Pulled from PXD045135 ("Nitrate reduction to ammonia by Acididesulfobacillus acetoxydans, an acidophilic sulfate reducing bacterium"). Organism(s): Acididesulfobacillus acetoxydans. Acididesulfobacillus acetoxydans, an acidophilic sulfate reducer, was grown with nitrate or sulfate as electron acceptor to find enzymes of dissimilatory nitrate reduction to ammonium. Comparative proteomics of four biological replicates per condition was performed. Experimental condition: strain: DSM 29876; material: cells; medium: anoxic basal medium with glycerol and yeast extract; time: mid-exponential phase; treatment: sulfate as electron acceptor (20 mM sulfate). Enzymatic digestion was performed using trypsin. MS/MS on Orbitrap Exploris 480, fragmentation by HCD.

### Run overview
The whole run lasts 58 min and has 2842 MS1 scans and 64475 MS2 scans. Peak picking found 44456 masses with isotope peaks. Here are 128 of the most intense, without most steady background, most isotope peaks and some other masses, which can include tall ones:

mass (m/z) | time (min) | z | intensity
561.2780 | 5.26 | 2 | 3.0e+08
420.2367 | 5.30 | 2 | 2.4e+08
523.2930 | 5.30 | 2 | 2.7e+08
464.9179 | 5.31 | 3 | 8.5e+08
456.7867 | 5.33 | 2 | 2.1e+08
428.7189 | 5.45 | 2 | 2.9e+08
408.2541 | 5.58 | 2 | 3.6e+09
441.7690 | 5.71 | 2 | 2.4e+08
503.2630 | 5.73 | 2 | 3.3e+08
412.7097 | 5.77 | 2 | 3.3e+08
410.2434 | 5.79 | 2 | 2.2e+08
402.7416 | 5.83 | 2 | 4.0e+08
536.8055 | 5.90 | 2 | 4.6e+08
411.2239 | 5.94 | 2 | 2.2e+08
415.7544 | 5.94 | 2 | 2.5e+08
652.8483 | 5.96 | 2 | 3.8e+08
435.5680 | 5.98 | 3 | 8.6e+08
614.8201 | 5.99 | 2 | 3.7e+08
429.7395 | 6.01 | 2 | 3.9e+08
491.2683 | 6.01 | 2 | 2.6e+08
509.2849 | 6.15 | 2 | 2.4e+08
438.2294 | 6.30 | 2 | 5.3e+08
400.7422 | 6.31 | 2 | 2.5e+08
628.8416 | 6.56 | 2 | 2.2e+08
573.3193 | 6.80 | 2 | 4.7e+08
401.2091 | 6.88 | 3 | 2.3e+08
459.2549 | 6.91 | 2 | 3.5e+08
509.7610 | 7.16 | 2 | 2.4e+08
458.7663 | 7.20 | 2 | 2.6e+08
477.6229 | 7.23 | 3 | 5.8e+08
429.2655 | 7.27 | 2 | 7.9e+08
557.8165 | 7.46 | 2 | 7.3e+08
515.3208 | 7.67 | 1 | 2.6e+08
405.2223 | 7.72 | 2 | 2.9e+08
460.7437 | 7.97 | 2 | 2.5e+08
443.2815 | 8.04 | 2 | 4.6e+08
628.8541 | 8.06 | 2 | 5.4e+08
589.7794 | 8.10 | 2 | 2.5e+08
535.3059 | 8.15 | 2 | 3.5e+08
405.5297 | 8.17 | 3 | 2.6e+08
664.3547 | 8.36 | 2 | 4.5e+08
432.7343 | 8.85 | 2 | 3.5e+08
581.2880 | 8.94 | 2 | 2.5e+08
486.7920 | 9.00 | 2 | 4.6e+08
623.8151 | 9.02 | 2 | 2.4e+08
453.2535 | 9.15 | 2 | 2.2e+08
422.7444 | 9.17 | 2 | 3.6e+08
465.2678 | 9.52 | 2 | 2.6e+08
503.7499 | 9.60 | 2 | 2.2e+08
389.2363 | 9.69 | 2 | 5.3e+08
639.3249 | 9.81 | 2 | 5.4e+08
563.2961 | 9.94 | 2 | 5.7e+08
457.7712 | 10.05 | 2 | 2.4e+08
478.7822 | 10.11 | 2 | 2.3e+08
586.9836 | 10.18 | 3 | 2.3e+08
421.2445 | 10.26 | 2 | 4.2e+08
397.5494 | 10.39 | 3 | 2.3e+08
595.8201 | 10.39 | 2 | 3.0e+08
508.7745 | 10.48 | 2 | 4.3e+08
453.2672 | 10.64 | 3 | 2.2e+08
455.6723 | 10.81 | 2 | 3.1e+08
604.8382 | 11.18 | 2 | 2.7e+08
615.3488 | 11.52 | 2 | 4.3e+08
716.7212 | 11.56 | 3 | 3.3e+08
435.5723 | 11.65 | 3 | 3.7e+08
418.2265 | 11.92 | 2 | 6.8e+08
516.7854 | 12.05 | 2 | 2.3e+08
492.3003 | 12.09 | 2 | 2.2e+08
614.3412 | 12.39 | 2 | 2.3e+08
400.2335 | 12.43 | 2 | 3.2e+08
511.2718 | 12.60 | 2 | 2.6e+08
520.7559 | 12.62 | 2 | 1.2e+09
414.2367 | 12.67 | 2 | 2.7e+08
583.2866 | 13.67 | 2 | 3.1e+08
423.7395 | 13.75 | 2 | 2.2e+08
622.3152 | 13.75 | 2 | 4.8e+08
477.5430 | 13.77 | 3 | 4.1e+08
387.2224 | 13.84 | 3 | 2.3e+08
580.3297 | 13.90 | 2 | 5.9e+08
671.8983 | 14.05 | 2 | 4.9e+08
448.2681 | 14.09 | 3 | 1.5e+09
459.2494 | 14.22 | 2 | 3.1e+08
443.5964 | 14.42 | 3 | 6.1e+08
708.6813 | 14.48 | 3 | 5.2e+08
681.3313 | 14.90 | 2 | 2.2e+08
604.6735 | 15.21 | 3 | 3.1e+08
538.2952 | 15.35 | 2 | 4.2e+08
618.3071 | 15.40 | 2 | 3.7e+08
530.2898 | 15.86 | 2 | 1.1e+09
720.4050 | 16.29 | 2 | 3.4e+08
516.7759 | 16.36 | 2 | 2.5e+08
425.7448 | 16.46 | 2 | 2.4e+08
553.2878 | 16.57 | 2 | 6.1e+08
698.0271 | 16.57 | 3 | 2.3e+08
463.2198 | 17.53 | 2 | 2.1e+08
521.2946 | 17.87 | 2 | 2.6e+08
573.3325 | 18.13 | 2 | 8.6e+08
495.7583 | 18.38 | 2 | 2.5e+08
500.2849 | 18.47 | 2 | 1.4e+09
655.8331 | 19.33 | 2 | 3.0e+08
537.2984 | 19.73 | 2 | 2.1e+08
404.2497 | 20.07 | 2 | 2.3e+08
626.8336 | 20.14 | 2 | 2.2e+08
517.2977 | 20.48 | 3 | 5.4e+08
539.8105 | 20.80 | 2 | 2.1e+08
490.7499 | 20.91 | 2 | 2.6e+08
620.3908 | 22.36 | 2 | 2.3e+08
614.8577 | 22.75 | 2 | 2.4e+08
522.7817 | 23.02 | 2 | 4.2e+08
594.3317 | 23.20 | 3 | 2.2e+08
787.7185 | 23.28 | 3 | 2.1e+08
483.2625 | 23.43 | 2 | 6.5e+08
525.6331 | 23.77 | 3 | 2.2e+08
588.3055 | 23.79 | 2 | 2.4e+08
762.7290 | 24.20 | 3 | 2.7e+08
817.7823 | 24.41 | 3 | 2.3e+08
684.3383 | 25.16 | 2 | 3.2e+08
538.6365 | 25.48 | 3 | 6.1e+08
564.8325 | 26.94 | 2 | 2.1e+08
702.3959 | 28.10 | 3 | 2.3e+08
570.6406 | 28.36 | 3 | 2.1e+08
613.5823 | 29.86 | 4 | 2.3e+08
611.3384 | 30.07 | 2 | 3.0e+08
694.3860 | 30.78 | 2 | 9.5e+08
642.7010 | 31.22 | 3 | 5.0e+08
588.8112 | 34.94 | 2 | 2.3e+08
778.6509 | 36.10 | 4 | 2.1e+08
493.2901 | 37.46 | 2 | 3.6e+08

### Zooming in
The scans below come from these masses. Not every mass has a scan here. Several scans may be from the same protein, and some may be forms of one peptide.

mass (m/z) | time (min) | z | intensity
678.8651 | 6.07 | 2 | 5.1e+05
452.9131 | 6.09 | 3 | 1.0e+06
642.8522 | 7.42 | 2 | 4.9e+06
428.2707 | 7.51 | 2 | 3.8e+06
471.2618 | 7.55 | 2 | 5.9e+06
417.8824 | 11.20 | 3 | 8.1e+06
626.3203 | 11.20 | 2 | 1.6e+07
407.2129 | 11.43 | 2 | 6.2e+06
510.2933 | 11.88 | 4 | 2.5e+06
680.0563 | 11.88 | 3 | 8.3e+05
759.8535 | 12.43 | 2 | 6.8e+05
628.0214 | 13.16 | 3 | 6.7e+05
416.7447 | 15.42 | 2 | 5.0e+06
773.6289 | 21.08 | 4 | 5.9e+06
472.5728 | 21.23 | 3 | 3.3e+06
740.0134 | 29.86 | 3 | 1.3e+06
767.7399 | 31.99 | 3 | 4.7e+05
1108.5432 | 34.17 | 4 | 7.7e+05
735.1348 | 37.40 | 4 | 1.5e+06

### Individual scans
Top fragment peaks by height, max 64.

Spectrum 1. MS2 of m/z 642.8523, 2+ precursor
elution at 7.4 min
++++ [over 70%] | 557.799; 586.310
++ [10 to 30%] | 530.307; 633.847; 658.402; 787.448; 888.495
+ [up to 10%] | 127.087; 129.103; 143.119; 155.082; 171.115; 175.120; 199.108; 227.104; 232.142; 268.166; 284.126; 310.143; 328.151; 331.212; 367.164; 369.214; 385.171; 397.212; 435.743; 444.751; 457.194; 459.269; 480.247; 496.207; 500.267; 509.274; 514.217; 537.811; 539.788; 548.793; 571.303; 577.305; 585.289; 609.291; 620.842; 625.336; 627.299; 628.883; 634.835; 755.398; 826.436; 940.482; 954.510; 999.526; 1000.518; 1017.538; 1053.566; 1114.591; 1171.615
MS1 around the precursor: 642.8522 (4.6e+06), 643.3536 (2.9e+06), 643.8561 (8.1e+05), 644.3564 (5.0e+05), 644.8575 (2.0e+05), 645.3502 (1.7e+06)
Assigned peaks:
ion	m/z
y1 +R	175.120
y2 +G	232.142
y3 +V	331.212
y4 +Q	459.269
y5 +A	530.307
y6 +K	658.402
y7 +E	787.448
y8 +T	888.495
y8²⁺	444.751
y9 +E	1017.538
y9²⁺	509.274
y10 +P	1114.591
y10²⁺	557.799
y11 +G	1171.615
y11²⁺	586.310
b2 +IG	171.115
b3 +P	268.166
b4 +E	397.212
b6 +TE	627.299
b7 +K	755.398
b8 +A	826.436
b10 +QV	1053.566
y8-H2O²⁺	435.743
y9-H2O	999.526
y9-NH3	1000.518
y9-H2O²⁺	500.267
y10-H2O²⁺	548.793
y11-H2O²⁺	577.305
b5-H2O	480.247
b6-H2O	609.291
a2	143.119
a4	369.214
precursor-H2O²⁺	633.847
int. GP-CO	127.087
int. GP	155.082
int. PE-CO	199.108
int. PE	227.104
int. GPE	284.126
int. PET-H2O	310.143
int. PET	328.151
int. GPET	385.171
int. PETE	457.194
int. PETEK	585.289
Peptide: IGPETEKAQVGR (very high, 99%)
Protein: Methylmalonyl-CoA mutase (DEACI_1922, A0A8S0W337)

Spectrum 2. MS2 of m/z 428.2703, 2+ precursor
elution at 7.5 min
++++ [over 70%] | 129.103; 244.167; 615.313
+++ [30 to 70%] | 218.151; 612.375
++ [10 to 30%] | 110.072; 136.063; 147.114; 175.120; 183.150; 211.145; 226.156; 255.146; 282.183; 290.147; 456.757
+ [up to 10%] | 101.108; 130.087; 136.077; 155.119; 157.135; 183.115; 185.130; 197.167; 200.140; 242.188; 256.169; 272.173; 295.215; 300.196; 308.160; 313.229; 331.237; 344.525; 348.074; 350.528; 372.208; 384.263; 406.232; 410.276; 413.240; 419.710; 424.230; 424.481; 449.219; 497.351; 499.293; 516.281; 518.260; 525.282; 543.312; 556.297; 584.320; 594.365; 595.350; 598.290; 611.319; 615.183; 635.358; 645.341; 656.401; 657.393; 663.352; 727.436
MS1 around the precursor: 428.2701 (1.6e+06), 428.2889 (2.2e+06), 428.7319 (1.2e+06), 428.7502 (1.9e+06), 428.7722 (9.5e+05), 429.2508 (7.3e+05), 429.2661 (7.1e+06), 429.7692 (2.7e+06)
Assigned peaks:
ion	m/z
y1 +K	147.114
y2 +P	244.167
y5 +ALD	543.312
y6 +I	656.401
y7 +A	727.436
b2 +KA	200.140
b3 +I	313.229
b4 +A	384.263
b5 +L	497.351
b6 +D	612.375
y1-H2O	129.103
y1-NH3	130.087
y2-H2O	226.156
b2-NH3	183.115
b3-H2O	295.215
b6-H2O	594.365
b6-NH3	595.350
a1	101.108
int. AIA	256.169
int. IALD	413.240
Peptide: KAIALDPK (very high, 99%)
Protein: Tetratricopeptide repeat (DEACI_0240, A0A8S0WKU4)

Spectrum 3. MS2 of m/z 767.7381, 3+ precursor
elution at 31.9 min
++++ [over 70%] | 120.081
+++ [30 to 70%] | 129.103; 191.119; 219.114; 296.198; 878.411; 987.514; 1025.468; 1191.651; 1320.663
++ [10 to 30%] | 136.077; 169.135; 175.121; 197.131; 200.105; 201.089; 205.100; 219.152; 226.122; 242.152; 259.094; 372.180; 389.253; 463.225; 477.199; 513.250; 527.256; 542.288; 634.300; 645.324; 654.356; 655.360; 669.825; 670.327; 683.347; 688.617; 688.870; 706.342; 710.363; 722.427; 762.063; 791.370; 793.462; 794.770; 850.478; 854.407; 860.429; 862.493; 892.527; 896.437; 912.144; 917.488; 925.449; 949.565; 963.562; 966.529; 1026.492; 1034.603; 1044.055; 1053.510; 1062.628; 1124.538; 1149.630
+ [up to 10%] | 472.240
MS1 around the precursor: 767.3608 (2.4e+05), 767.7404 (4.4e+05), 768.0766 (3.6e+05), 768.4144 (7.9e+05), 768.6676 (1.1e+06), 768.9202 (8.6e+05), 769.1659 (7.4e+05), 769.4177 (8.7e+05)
Assigned peaks:
ion	m/z
y3 +NKK	389.253
y6 +SFV	722.427
y7 +A	793.462
y8 +V	892.527
y9 +A	963.562
y10 +A	1034.603
y11 +D	1149.630
y13²⁺ +QV	688.870
b2 +AE	201.089
b9	854.407
b10 +A	925.449
b10²⁺	463.225
b11 +Q	1053.510
b11²⁺	527.256
b13²⁺ +VD	634.300
b14²⁺ +A	669.825
y1-H2O	129.103
precursor-NH3³⁺	762.063
int. AAV	242.152
immonium F	120.081
b14²⁺+i	670.327
Peptide: AEGNPKDAAAQVDAAVASFVNKK (very high, 99%)
Protein: Tetratricopeptide repeat (DEACI_0240, A0A8S0WKU4)
Further peaks fit a co-eluting peptide: FAEEIVPVVIPQKKGDPVVFSQDEFPR (4+, m/z 768.42): y1 175.121, b2 219.114, b4 477.199, y6 791.370, y7 878.411, y9 1124.538, y11 1320.663

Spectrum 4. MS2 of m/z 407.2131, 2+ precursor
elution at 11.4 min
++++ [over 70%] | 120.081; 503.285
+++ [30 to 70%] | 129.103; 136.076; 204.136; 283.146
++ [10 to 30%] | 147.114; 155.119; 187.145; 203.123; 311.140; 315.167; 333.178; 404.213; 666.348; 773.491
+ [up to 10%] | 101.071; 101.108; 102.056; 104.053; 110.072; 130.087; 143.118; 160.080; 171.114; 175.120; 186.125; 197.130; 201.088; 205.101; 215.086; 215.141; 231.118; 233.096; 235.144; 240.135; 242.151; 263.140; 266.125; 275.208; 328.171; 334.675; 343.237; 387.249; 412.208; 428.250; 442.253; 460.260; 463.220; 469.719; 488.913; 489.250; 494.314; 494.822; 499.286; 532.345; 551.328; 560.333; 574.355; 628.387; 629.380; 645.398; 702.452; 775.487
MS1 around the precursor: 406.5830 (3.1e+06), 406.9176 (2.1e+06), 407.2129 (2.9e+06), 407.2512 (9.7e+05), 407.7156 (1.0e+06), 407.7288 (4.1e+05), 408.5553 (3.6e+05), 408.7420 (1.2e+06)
Assigned peaks:
ion	m/z
y1 +K	147.114
y2 +G	204.136
y3 +E	333.178
y4 +A	404.213
y5 +V	503.285
y6 +Y	666.348
b2 +FY	311.140
y1-H2O	129.103
y1-NH3	130.087
y2-H2O	186.125
y3-H2O	315.167
a2	283.146
int. VA-CO	143.118
int. VA	171.114
int. AE	201.088
int. YV-CO	235.144
int. YV	263.140
int. YVAE	463.220
immonium K	101.108
immonium E	102.056
immonium F	120.081
immonium Y	136.076
Peptide: FYVAEGK (very high, 99%)
Protein: Tetratricopeptide repeat (DEACI_0240, A0A8S0WKU4)

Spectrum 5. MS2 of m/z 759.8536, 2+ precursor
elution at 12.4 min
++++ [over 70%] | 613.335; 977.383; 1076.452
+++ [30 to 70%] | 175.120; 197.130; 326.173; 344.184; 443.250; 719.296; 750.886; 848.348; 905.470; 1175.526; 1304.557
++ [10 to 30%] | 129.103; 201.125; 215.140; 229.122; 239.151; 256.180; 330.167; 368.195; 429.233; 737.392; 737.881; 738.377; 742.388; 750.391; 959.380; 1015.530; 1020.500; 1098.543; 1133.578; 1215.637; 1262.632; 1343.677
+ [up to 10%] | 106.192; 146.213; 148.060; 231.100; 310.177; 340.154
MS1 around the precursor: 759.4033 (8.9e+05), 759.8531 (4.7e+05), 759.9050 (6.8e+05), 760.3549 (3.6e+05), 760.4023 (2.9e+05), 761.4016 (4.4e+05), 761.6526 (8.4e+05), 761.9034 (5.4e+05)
Assigned peaks:
ion	m/z
y1 +E	148.060
y6	719.296
y7 +E	848.348
y8 +E	977.383
y9 +V	1076.452
y10 +V	1175.526
y11 +E	1304.557
b2 +LT	215.140
b3 +E	344.184
b4 +V	443.250
y8-H2O	959.380
b2-H2O	197.130
b3-H2O	326.173
int. TE	231.100
int. TEV	330.167
int. TEVV	429.233
Peptide: LTEVVEEGRDQDE (very high, 99%)
Protein: Flagellar motor switch protein FliM (DEACI_0263, A0A8S0X166)
Further peaks fit a co-eluting peptide: VREIDNTSVTVER (2+, m/z 759.40): y1 175.120, b2 256.180, b5 613.335, y8 905.470, y9 1020.500, y10 1133.578, y11 1262.632, b12 1343.677

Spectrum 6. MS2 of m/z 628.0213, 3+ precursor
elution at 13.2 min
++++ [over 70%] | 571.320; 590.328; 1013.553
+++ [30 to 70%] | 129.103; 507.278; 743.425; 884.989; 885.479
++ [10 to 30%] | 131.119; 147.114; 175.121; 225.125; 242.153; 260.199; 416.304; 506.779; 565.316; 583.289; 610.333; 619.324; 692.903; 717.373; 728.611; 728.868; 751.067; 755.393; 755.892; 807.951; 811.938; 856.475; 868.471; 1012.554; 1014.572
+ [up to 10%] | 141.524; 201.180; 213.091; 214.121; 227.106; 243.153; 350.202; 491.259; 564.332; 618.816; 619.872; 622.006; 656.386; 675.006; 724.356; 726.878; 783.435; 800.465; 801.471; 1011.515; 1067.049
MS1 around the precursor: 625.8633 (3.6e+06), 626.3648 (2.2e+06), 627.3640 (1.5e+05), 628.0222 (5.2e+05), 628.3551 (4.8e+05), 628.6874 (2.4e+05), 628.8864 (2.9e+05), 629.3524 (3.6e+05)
Relative to scan 1, this peptide measures about 597.35 Da heavier. Recurring here: scan 1's b7. Shifted by that mass, divided by the ion's charge: scan 1's y8²⁺ to 743.425 (y13²⁺ here), y9²⁺ to 807.951 (y14²⁺ here), y10²⁺ to 856.475 (y15²⁺ here), y11²⁺ to 884.989 (y16²⁺ here).
Assigned peaks:
ion	m/z
y1 +K	147.114
y2 +L	260.199
y10²⁺	564.332
y12²⁺ +EK	692.903
y13²⁺ +T	743.425
y14²⁺ +E	807.951
y15²⁺ +P	856.475
y15³⁺	571.320
y16²⁺ +G	884.989
y16³⁺	590.328
b7	755.393
b15²⁺	811.938
b16²⁺ +L	868.471
y1-H2O	129.103
y11-NH3²⁺	619.872
Peptide: IGPETEKAQVGRVQELK (very high, 99%)
Protein: Methylmalonyl-CoA mutase (DEACI_1922, A0A8S0W337)

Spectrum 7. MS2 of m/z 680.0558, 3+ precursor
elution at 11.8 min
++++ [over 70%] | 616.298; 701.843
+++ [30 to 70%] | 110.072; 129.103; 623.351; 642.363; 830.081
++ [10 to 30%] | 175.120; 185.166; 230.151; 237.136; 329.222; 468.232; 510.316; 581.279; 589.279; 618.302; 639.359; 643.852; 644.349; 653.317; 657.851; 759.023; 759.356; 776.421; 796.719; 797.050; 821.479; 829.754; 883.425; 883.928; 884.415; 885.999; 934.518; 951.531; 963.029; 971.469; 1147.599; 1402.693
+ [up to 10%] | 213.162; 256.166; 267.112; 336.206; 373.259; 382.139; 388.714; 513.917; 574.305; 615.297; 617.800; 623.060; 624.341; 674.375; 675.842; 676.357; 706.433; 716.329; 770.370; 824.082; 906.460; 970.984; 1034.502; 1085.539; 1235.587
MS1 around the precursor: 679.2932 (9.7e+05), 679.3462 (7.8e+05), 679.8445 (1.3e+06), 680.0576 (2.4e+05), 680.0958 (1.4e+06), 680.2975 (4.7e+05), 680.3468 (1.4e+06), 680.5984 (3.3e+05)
Compared with scan 6, the neutral mass is about 156.10 Da heavier. Moved by the same mass, divided by the ion's charge: that scan's y13²⁺ to 821.479 (y14²⁺ here), y14²⁺ to 885.999 (y15²⁺ here), y15²⁺ to 934.518 (y16²⁺ here), y15³⁺ to 623.351 (y16³⁺ here), y16²⁺ to 963.029 (y17²⁺ here).
Assigned peaks:
ion	m/z
y1 +R	175.120
y12²⁺	706.433
y14²⁺ +TE	821.479
y15²⁺ +E	885.999
y16²⁺ +P	934.518
y16³⁺	623.351
y17²⁺ +G	963.029
y17³⁺	642.363
precursor-NH3³⁺	674.375
Peptide: IGPETEKAQVGRVQELKR (high, 90%)
Protein: Methylmalonyl-CoA mutase (DEACI_1922, A0A8S0W337)
Further peaks fit a co-eluting peptide: TKVLKDHEPEHPAAEEEHEHVVR (4+, m/z 679.85): b2 230.151, b3 329.222, y3 373.259, y4 510.316, y5 639.359, y6 776.421, b8 951.531, y8 1034.502

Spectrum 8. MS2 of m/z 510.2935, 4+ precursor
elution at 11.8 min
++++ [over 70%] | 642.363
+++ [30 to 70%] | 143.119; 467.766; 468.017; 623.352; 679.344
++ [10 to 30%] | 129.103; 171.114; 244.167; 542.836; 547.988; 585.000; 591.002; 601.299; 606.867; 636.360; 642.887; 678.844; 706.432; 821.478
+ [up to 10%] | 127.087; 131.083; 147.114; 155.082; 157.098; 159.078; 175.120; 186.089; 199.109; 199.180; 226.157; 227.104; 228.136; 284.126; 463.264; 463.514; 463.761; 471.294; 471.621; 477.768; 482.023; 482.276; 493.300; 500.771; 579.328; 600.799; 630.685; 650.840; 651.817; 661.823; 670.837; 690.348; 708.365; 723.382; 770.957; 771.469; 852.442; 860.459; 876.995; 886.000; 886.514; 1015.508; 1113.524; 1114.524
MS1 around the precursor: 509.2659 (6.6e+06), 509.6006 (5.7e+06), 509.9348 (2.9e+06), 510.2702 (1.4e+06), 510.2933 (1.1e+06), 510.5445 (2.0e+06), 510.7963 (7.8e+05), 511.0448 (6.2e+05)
The same neutral mass as scan 7, in a different charge state and at about the same time. The peaks in common include that scan's y1, y12²⁺, y14²⁺, y15²⁺, y16³⁺ and y17³⁺.
Assigned peaks:
ion	m/z
y1 +R	175.120
y8²⁺	493.300
y9²⁺ +V	542.836
y10²⁺ +Q	606.867
y12²⁺ +KA	706.432
y12³⁺	471.294
y13²⁺ +E	770.957
y14²⁺ +T	821.478
y14³⁺	547.988
y15²⁺ +E	886.000
y15³⁺	591.002
y16³⁺ +P	623.352
y16⁴⁺	467.766
y17³⁺ +G	642.363
y17⁴⁺	482.023
b2 +IG	171.114
y15-H2O²⁺	876.995
a2	143.119
int. GP-CO	127.087
int. VG-CO	129.103
int. GP	155.082
int. VG	157.098
int. PE-CO	199.109
int. PE	227.104
int. QV	228.136
int. GPE	284.126
y16⁴⁺+i	468.017
y17⁴⁺+i	482.276
Peptide: IGPETEKAQVGRVQELKR (very high, 99%)
Protein: Methylmalonyl-CoA mutase (DEACI_1922, A0A8S0W337)

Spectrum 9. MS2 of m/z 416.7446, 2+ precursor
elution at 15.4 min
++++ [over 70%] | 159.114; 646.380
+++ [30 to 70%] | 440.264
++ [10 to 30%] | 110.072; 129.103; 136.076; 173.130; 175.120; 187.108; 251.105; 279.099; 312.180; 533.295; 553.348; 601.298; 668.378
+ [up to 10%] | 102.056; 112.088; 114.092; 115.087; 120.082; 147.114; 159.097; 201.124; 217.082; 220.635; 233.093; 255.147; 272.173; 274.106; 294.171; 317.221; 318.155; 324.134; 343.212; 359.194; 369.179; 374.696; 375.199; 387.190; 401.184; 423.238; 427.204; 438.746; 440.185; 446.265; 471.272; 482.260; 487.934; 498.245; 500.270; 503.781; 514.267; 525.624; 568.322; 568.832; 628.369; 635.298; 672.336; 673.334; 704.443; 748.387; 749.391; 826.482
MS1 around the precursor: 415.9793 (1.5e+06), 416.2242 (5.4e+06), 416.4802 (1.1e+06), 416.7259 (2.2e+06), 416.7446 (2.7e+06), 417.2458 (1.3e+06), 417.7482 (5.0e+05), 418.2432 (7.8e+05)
Assigned peaks:
ion	m/z
y1 +K	147.114
y3 +GL	317.221
y4 +E	446.265
y5 +S	533.295
y6 +L	646.380
b2 +SV	187.108
y1-H2O	129.103
y6-H2O	628.369
a2	159.114
int. SEG	274.106
int. LSEG	387.190
immonium E	102.056
Peptide: SVLSEGLK (very high, 99%)
Protein: Tetratricopeptide repeat (DEACI_0240, A0A8S0WKU4)
Further peaks fit a co-eluting peptide: SLREDALKLHADHR (4+, m/z 415.98): y1 175.120, b2 201.124, y2 312.180, y3 427.204, y4 498.245, b5 601.298, b6 672.336, y6 748.387

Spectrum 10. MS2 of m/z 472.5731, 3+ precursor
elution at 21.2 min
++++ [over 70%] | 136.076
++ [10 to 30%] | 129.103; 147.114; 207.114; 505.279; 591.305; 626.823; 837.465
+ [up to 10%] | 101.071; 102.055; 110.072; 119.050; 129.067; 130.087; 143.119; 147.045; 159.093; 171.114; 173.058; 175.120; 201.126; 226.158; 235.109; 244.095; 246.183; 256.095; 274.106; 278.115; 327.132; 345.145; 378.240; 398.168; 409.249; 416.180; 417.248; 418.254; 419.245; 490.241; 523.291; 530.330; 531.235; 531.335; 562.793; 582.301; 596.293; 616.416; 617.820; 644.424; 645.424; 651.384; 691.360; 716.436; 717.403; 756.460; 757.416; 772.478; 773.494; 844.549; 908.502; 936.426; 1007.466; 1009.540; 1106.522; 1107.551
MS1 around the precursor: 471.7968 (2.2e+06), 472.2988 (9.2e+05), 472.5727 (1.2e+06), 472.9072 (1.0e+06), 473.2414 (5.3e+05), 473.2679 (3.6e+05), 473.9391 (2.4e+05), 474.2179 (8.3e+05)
Assigned peaks:
ion	m/z
y1 +K	147.114
y2 +V	246.183
y3 +Y	409.249
y4 +N	523.291
y5 +K	651.384
y6 +W	837.465
y7 +A	908.502
y8 +T	1009.540
y8²⁺	505.279
y9²⁺ +D	562.793
y10²⁺ +G	591.305
y11²⁺ +A	626.823
b2 +YA	235.109
b9	1007.466
y1-H2O	129.103
y1-NH3	130.087
y9-NH3	1107.551
y10-H2O²⁺	582.301
y11-H2O²⁺	617.820
a2	207.114
int. AG-CO	101.071
int. AG	129.067
int. GD	173.058
int. AGD	244.095
int. GDT-H2O	256.095
int. GDT	274.106
int. NY	278.115
int. AGDT	345.145
immonium Y	136.076
immonium W	159.093
Peptide: YAGDTAWKNYVK (very high, 99%)
Protein: Tetratricopeptide repeat (DEACI_0240, A0A8S0WKU4)

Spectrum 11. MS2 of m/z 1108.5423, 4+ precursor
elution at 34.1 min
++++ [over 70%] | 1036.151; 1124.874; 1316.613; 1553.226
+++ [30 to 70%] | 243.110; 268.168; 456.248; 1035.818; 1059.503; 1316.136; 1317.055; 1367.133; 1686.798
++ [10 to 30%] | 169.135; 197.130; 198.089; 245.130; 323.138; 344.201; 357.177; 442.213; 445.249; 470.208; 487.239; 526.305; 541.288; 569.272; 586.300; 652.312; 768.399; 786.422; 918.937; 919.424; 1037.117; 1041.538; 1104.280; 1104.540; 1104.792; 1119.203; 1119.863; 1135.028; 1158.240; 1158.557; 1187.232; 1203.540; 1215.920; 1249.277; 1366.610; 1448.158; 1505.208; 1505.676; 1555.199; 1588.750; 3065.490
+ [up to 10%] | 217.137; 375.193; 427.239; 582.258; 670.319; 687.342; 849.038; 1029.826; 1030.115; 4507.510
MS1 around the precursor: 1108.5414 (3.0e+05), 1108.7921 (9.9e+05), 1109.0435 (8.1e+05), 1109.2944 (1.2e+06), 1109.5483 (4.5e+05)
Assigned peaks:
ion	m/z
y15²⁺	918.937
y24²⁺	1366.610
y25²⁺ +Y	1448.158
y27²⁺ +PL	1553.226
y27³⁺	1035.818
y28²⁺ +A	1588.750
y28³⁺	1059.503
y30²⁺ +PV	1686.798
y30³⁺	1124.874
b2 +QN	243.110
b4 +PF	487.239
b5 +V	586.300
b6 +T	687.342
b7 +V	786.422
b34³⁺	1215.920
b3-NH3	323.138
b4-NH3	470.208
b5-NH3	569.272
b6-NH3	670.319
b7-H2O	768.399
b10-H2O	1041.538
precursor-NH3⁴⁺	1104.280
int. VP-CO	169.135
int. VP	197.130
int. PF-CO	217.137
int. PF	245.130
int. PVA	268.168
int. PFV	344.201
int. TVSS	375.193
int. PFVT	445.249
y27³⁺+i	1036.151
precursor-NH3⁴⁺+i	1104.540
precursor-NH3⁴⁺+2i	1104.792
Peptide: QNPFVTVSSVPVAPLYTPEHSAGTDYERDLGYPGSYPYTR (high, 90%)
Protein: Methylmalonyl-CoA mutase (DEACI_1922, A0A8S0W337)

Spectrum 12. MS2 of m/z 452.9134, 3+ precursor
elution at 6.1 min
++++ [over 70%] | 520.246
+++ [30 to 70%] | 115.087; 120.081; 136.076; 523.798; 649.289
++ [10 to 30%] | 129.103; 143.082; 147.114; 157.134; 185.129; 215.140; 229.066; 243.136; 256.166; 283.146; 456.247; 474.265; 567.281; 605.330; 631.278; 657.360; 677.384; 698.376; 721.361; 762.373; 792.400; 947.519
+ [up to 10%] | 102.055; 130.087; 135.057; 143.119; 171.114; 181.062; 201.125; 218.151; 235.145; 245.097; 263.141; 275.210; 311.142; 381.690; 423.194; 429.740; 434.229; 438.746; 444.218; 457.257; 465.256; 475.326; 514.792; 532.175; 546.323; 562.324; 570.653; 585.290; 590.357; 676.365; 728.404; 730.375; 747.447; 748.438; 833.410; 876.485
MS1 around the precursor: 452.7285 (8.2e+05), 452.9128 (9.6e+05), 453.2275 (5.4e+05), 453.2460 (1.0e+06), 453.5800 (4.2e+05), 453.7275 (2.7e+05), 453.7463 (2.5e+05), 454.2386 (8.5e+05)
Against scan 4, the neutral mass is about 543.31 Da heavier. Shared peaks include scan 4's b2 and y1. Moved by the same mass: scan 4's y2 to 747.447 (y7 here), y3 to 876.485 (y8 here), y4 to 947.519 (y9 here).
Assigned peaks:
ion	m/z
y1 +K	147.114
y2 +A	218.151
y4 +SE	434.229
y5 +K	562.324
y7 +GK	747.447
y8 +E	876.485
y8²⁺	438.746
y9 +A	947.519
y9²⁺	474.265
y10²⁺ +V	523.798
y11²⁺ +Y	605.330
b2 +FY	311.142
y1-H2O	129.103
y1-NH3	130.087
y2-NH3	201.125
y8-H2O²⁺	429.740
y9-H2O²⁺	465.256
y10-H2O²⁺	514.792
a2	283.146
immonium E	102.055
immonium F	120.081
immonium Y	136.076
Peptide: FYVAEGKKSEAK (very high, 99%)
Protein: Tetratricopeptide repeat (DEACI_0240, A0A8S0WKU4)
Further peaks fit a co-eluting peptide: AAIEPM[Oxidation]EK (2+, m/z 452.73): b2 143.082, b3 256.166, y3 423.194, y4 520.246, y5 649.289, y6 762.373, y7 833.410

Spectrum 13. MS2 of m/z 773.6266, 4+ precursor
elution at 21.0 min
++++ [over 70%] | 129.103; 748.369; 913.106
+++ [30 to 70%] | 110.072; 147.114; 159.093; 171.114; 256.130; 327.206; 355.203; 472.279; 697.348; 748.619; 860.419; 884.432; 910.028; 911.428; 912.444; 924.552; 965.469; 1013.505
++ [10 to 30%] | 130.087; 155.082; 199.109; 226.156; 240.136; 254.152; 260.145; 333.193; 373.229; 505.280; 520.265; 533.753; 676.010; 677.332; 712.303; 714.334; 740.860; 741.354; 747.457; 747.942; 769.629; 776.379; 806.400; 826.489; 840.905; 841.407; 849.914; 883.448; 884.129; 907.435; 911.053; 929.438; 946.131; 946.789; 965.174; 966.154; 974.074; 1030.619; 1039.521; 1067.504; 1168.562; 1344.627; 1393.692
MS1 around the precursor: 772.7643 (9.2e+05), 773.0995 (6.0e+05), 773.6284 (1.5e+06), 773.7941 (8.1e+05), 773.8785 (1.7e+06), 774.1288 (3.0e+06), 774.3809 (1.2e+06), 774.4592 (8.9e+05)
Assigned peaks:
ion	m/z
y1 +K	147.114
y2 +W	333.193
y4 +TA	505.280
y6 +GD	677.332
y7 +A	748.369
y8 +Y	911.428
y9 +K	1039.521
y9²⁺	520.265
y10 +E	1168.562
y13 +PGA	1393.692
y13²⁺	697.348
y14²⁺ +S	740.860
y15²⁺ +A	776.379
y17²⁺ +TI	883.448
y19²⁺ +PY	1013.505
y19³⁺	676.010
y24³⁺	841.407
y25³⁺ +G	860.419
y27³⁺ +SA	913.106
y28³⁺ +V	946.131
b2 +TP	199.109
b3 +G	256.130
b4 +V	355.203
b9	714.334
b11 +SQ	929.438
b12²⁺ +H	533.753
b17²⁺	806.400
b18²⁺ +S	849.914
b28²⁺	1344.627
y1-H2O	129.103
y1-NH3	130.087
b18-H2O²⁺	840.905
a2	171.114
a4	327.206
int. PG	155.082
int. PGV	254.152
immonium H	110.072
immonium W	159.093
Peptide: TPGVSAGGSSQHPYTIASPGAEKYAGDTAWK (very high, 99%)
Protein: Tetratricopeptide repeat (DEACI_0240, A0A8S0WKU4)

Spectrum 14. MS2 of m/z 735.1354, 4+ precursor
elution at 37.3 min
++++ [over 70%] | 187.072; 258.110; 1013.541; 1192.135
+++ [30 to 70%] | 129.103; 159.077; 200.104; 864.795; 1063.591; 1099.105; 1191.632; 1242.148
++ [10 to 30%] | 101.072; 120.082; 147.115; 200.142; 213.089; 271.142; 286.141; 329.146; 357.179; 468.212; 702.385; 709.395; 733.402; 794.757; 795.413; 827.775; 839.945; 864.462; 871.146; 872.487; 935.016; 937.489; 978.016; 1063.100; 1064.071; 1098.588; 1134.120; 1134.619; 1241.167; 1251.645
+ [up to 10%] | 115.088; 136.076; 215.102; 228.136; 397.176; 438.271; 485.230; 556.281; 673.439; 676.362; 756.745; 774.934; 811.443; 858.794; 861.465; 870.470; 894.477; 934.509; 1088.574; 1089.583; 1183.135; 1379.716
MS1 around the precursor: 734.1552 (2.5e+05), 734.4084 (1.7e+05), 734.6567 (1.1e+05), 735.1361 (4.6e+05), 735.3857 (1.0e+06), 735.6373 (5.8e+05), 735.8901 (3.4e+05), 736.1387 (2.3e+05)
Assigned peaks:
ion	m/z
y1 +K	147.115
y3 +YK	438.271
y5 +TY	702.385
y7 +AV	872.487
y9 +TD	1088.574
y10 +Y	1251.645
y11 +K	1379.716
y13²⁺ +NK	811.443
y15²⁺ +FV	934.509
y16²⁺ +S	978.016
y17²⁺ +A	1013.541
y19²⁺ +AV	1098.588
y20²⁺ +A	1134.120
y21²⁺ +D	1191.632
y21³⁺	794.757
y22²⁺ +V	1241.167
y22³⁺	827.775
y23³⁺ +Q	870.470
b2 +DA	187.072
b3 +A	258.110
b4 +A	329.146
b6 +QV	556.281
y1-H2O	129.103
y19-H2O²⁺	1089.583
y21-NH3²⁺	1183.135
a2	159.077
int. AQ	200.104
int. QV-CO	200.142
int. VD	215.102
int. QV	228.136
int. AAQ	271.142
int. VDA	286.141
int. VDAA	357.179
immonium Q	101.072
immonium F	120.082
immonium Y	136.076
y15²⁺+i	935.016
y20²⁺+i	1134.619
y21²⁺+i	1192.135
Peptide: DAAAQVDAAVASFVNKKYTDAVTYYKK (very high, 99%)
Protein: Tetratricopeptide repeat (DEACI_0240, A0A8S0WKU4)

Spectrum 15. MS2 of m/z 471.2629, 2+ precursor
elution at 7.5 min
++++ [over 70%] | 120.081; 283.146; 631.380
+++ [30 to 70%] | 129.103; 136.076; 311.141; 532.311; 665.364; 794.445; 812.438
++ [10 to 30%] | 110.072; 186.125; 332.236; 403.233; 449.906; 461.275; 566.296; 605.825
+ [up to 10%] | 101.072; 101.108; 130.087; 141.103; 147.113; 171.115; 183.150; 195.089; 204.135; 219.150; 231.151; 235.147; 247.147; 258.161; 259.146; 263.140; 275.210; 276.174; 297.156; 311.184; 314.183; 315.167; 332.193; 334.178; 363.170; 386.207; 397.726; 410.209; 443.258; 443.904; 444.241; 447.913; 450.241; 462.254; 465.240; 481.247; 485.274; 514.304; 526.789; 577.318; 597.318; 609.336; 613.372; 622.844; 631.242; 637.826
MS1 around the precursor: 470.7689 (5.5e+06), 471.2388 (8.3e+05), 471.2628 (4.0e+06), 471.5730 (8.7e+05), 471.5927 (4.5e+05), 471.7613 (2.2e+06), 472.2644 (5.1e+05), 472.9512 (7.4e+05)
Compared with scan 4, the neutral mass is about 128.10 Da heavier. Shared peaks include scan 4's b2 and y1. Shifted by that mass: that scan's y3 to 461.275 (y4 here), y4 to 532.311 (y5 here), y5 to 631.380 (y6 here), y6 to 794.445 (y7 here).
Assigned peaks:
ion	m/z
y1 +K	147.113
y2 +K	275.210
y4 +EG	461.275
y5 +A	532.311
y6 +V	631.380
y7 +Y	794.445
y7²⁺	397.726
b2 +FY	311.141
b3 +V	410.209
b4 +A	481.247
y1-H2O	129.103
y1-NH3	130.087
y5-H2O	514.304
y6-H2O	613.372
a2	283.146
precursor-H2O²⁺	462.254
int. VA	171.115
int. GK	186.125
int. YV-CO	235.147
int. YV	263.140
int. EGK-H2O	297.156
int. EGK	315.167
int. YVA	334.178
int. AEGK	386.207
immonium K	101.108
immonium F	120.081
immonium Y	136.076
Peptide: FYVAEGKK (very high, 99%)
Protein: Tetratricopeptide repeat (DEACI_0240, A0A8S0WKU4)
Further peaks fit a co-eluting peptide: KFVYAQGK (2+, m/z 470.77): y2 204.135, b2 276.174, y3 332.193, y4 403.233, y5 566.296, y6 665.364, y7 812.438

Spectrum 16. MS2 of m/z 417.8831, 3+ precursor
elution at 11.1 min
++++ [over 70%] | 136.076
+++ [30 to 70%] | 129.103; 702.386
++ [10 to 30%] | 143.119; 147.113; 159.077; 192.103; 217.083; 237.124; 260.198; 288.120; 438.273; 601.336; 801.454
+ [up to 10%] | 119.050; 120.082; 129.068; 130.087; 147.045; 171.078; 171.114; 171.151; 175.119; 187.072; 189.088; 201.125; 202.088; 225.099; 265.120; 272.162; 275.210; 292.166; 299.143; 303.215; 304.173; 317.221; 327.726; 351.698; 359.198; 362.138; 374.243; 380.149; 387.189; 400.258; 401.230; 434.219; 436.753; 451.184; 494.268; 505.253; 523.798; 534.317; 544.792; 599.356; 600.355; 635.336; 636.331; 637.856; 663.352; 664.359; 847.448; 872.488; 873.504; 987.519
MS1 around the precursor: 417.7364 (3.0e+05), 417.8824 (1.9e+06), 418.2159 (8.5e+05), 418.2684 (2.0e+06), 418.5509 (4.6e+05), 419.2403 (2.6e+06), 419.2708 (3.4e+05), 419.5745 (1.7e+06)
Compared with scan 14, the neutral mass is about 1685.89 Da lighter. The peaks in common include that scan's y1, y3, y5 and y7.
Assigned peaks:
ion	m/z
y1 +K	147.113
y2 +K	275.210
y3 +Y	438.273
y4 +Y	601.336
y5 +T	702.386
y5²⁺	351.698
y6 +V	801.454
y6²⁺	401.230
y7 +A	872.488
y7²⁺	436.753
y8 +D	987.519
y8²⁺	494.268
y9²⁺ +T	544.792
b2 +YT	265.120
b3 +D	380.149
b4 +A	451.184
y1-H2O	129.103
y1-NH3	130.087
b3-H2O	362.138
a2	237.124
int. AV-CO	143.119
int. DA-CO	159.077
int. AV	171.114
int. DA	187.072
int. TD-CO	189.088
int. VT	201.125
int. TD	217.083
int. AVT	272.162
int. TDA	288.120
int. YK	292.166
int. TDAV	387.189
immonium Y	136.076
Peptide: YTDAVTYYKK (very high, 99%)
Protein: Tetratricopeptide repeat (DEACI_0240, A0A8S0WKU4)

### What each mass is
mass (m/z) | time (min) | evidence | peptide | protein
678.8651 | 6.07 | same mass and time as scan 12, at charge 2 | FYVAEGKKSEAK | Tetratricopeptide repeat (A0A8S0WKU4)
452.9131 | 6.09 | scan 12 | FYVAEGKKSEAK | Tetratricopeptide repeat (A0A8S0WKU4)
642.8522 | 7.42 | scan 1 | IGPETEKAQVGR | Methylmalonyl-CoA mutase (A0A8S0W337)
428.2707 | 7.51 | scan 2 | KAIALDPK | Tetratricopeptide repeat (A0A8S0WKU4)
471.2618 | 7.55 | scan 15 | FYVAEGKK | Tetratricopeptide repeat (A0A8S0WKU4)
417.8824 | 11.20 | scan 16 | YTDAVTYYKK | Tetratricopeptide repeat (A0A8S0WKU4)
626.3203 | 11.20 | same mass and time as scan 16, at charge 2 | YTDAVTYYKK | Tetratricopeptide repeat (A0A8S0WKU4)
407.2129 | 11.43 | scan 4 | FYVAEGK | Tetratricopeptide repeat (A0A8S0WKU4)
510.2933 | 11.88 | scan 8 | IGPETEKAQVGRVQELKR | Methylmalonyl-CoA mutase (A0A8S0W337)
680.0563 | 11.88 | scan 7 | IGPETEKAQVGRVQELKR | Methylmalonyl-CoA mutase (A0A8S0W337)
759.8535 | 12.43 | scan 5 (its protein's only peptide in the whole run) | LTEVVEEGRDQDE | Flagellar motor switch protein FliM (A0A8S0X166) (rests on one peptide)
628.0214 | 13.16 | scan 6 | IGPETEKAQVGRVQELK | Methylmalonyl-CoA mutase (A0A8S0W337)
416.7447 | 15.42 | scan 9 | SVLSEGLK | Tetratricopeptide repeat (A0A8S0WKU4)
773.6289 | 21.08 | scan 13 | TPGVSAGGSSQHPYTIASPGAEKYAGDTAWK | Tetratricopeptide repeat (A0A8S0WKU4)
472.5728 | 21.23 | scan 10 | YAGDTAWKNYVK | Tetratricopeptide repeat (A0A8S0WKU4)
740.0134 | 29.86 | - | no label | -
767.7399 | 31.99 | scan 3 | AEGNPKDAAAQVDAAVASFVNKK | Tetratricopeptide repeat (A0A8S0WKU4)
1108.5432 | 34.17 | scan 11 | QNPFVTVSSVPVAPLYTPEHSAGTDYERDLGYPGSYPYTR | Methylmalonyl-CoA mutase (A0A8S0W337)
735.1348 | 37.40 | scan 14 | DAAAQVDAAVASFVNKKYTDAVTYYKK | Tetratricopeptide repeat (A0A8S0WKU4)

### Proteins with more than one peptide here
- Scans 1, 6, 7, 8 and 11: 4 peptides of Methylmalonyl-CoA mutase (DEACI_1922, A0A8S0W337). These scans cover residues 20-59 and 471-488 of its 546 residues.
- Scans 2, 3, 4, 9, 10, 12, 13, 14, 15 and 16: 10 peptides of Tetratricopeptide repeat (DEACI_0240, A0A8S0WKU4). These scans cover residues 38-72, 74-113 and 159-178 of its 198 residues.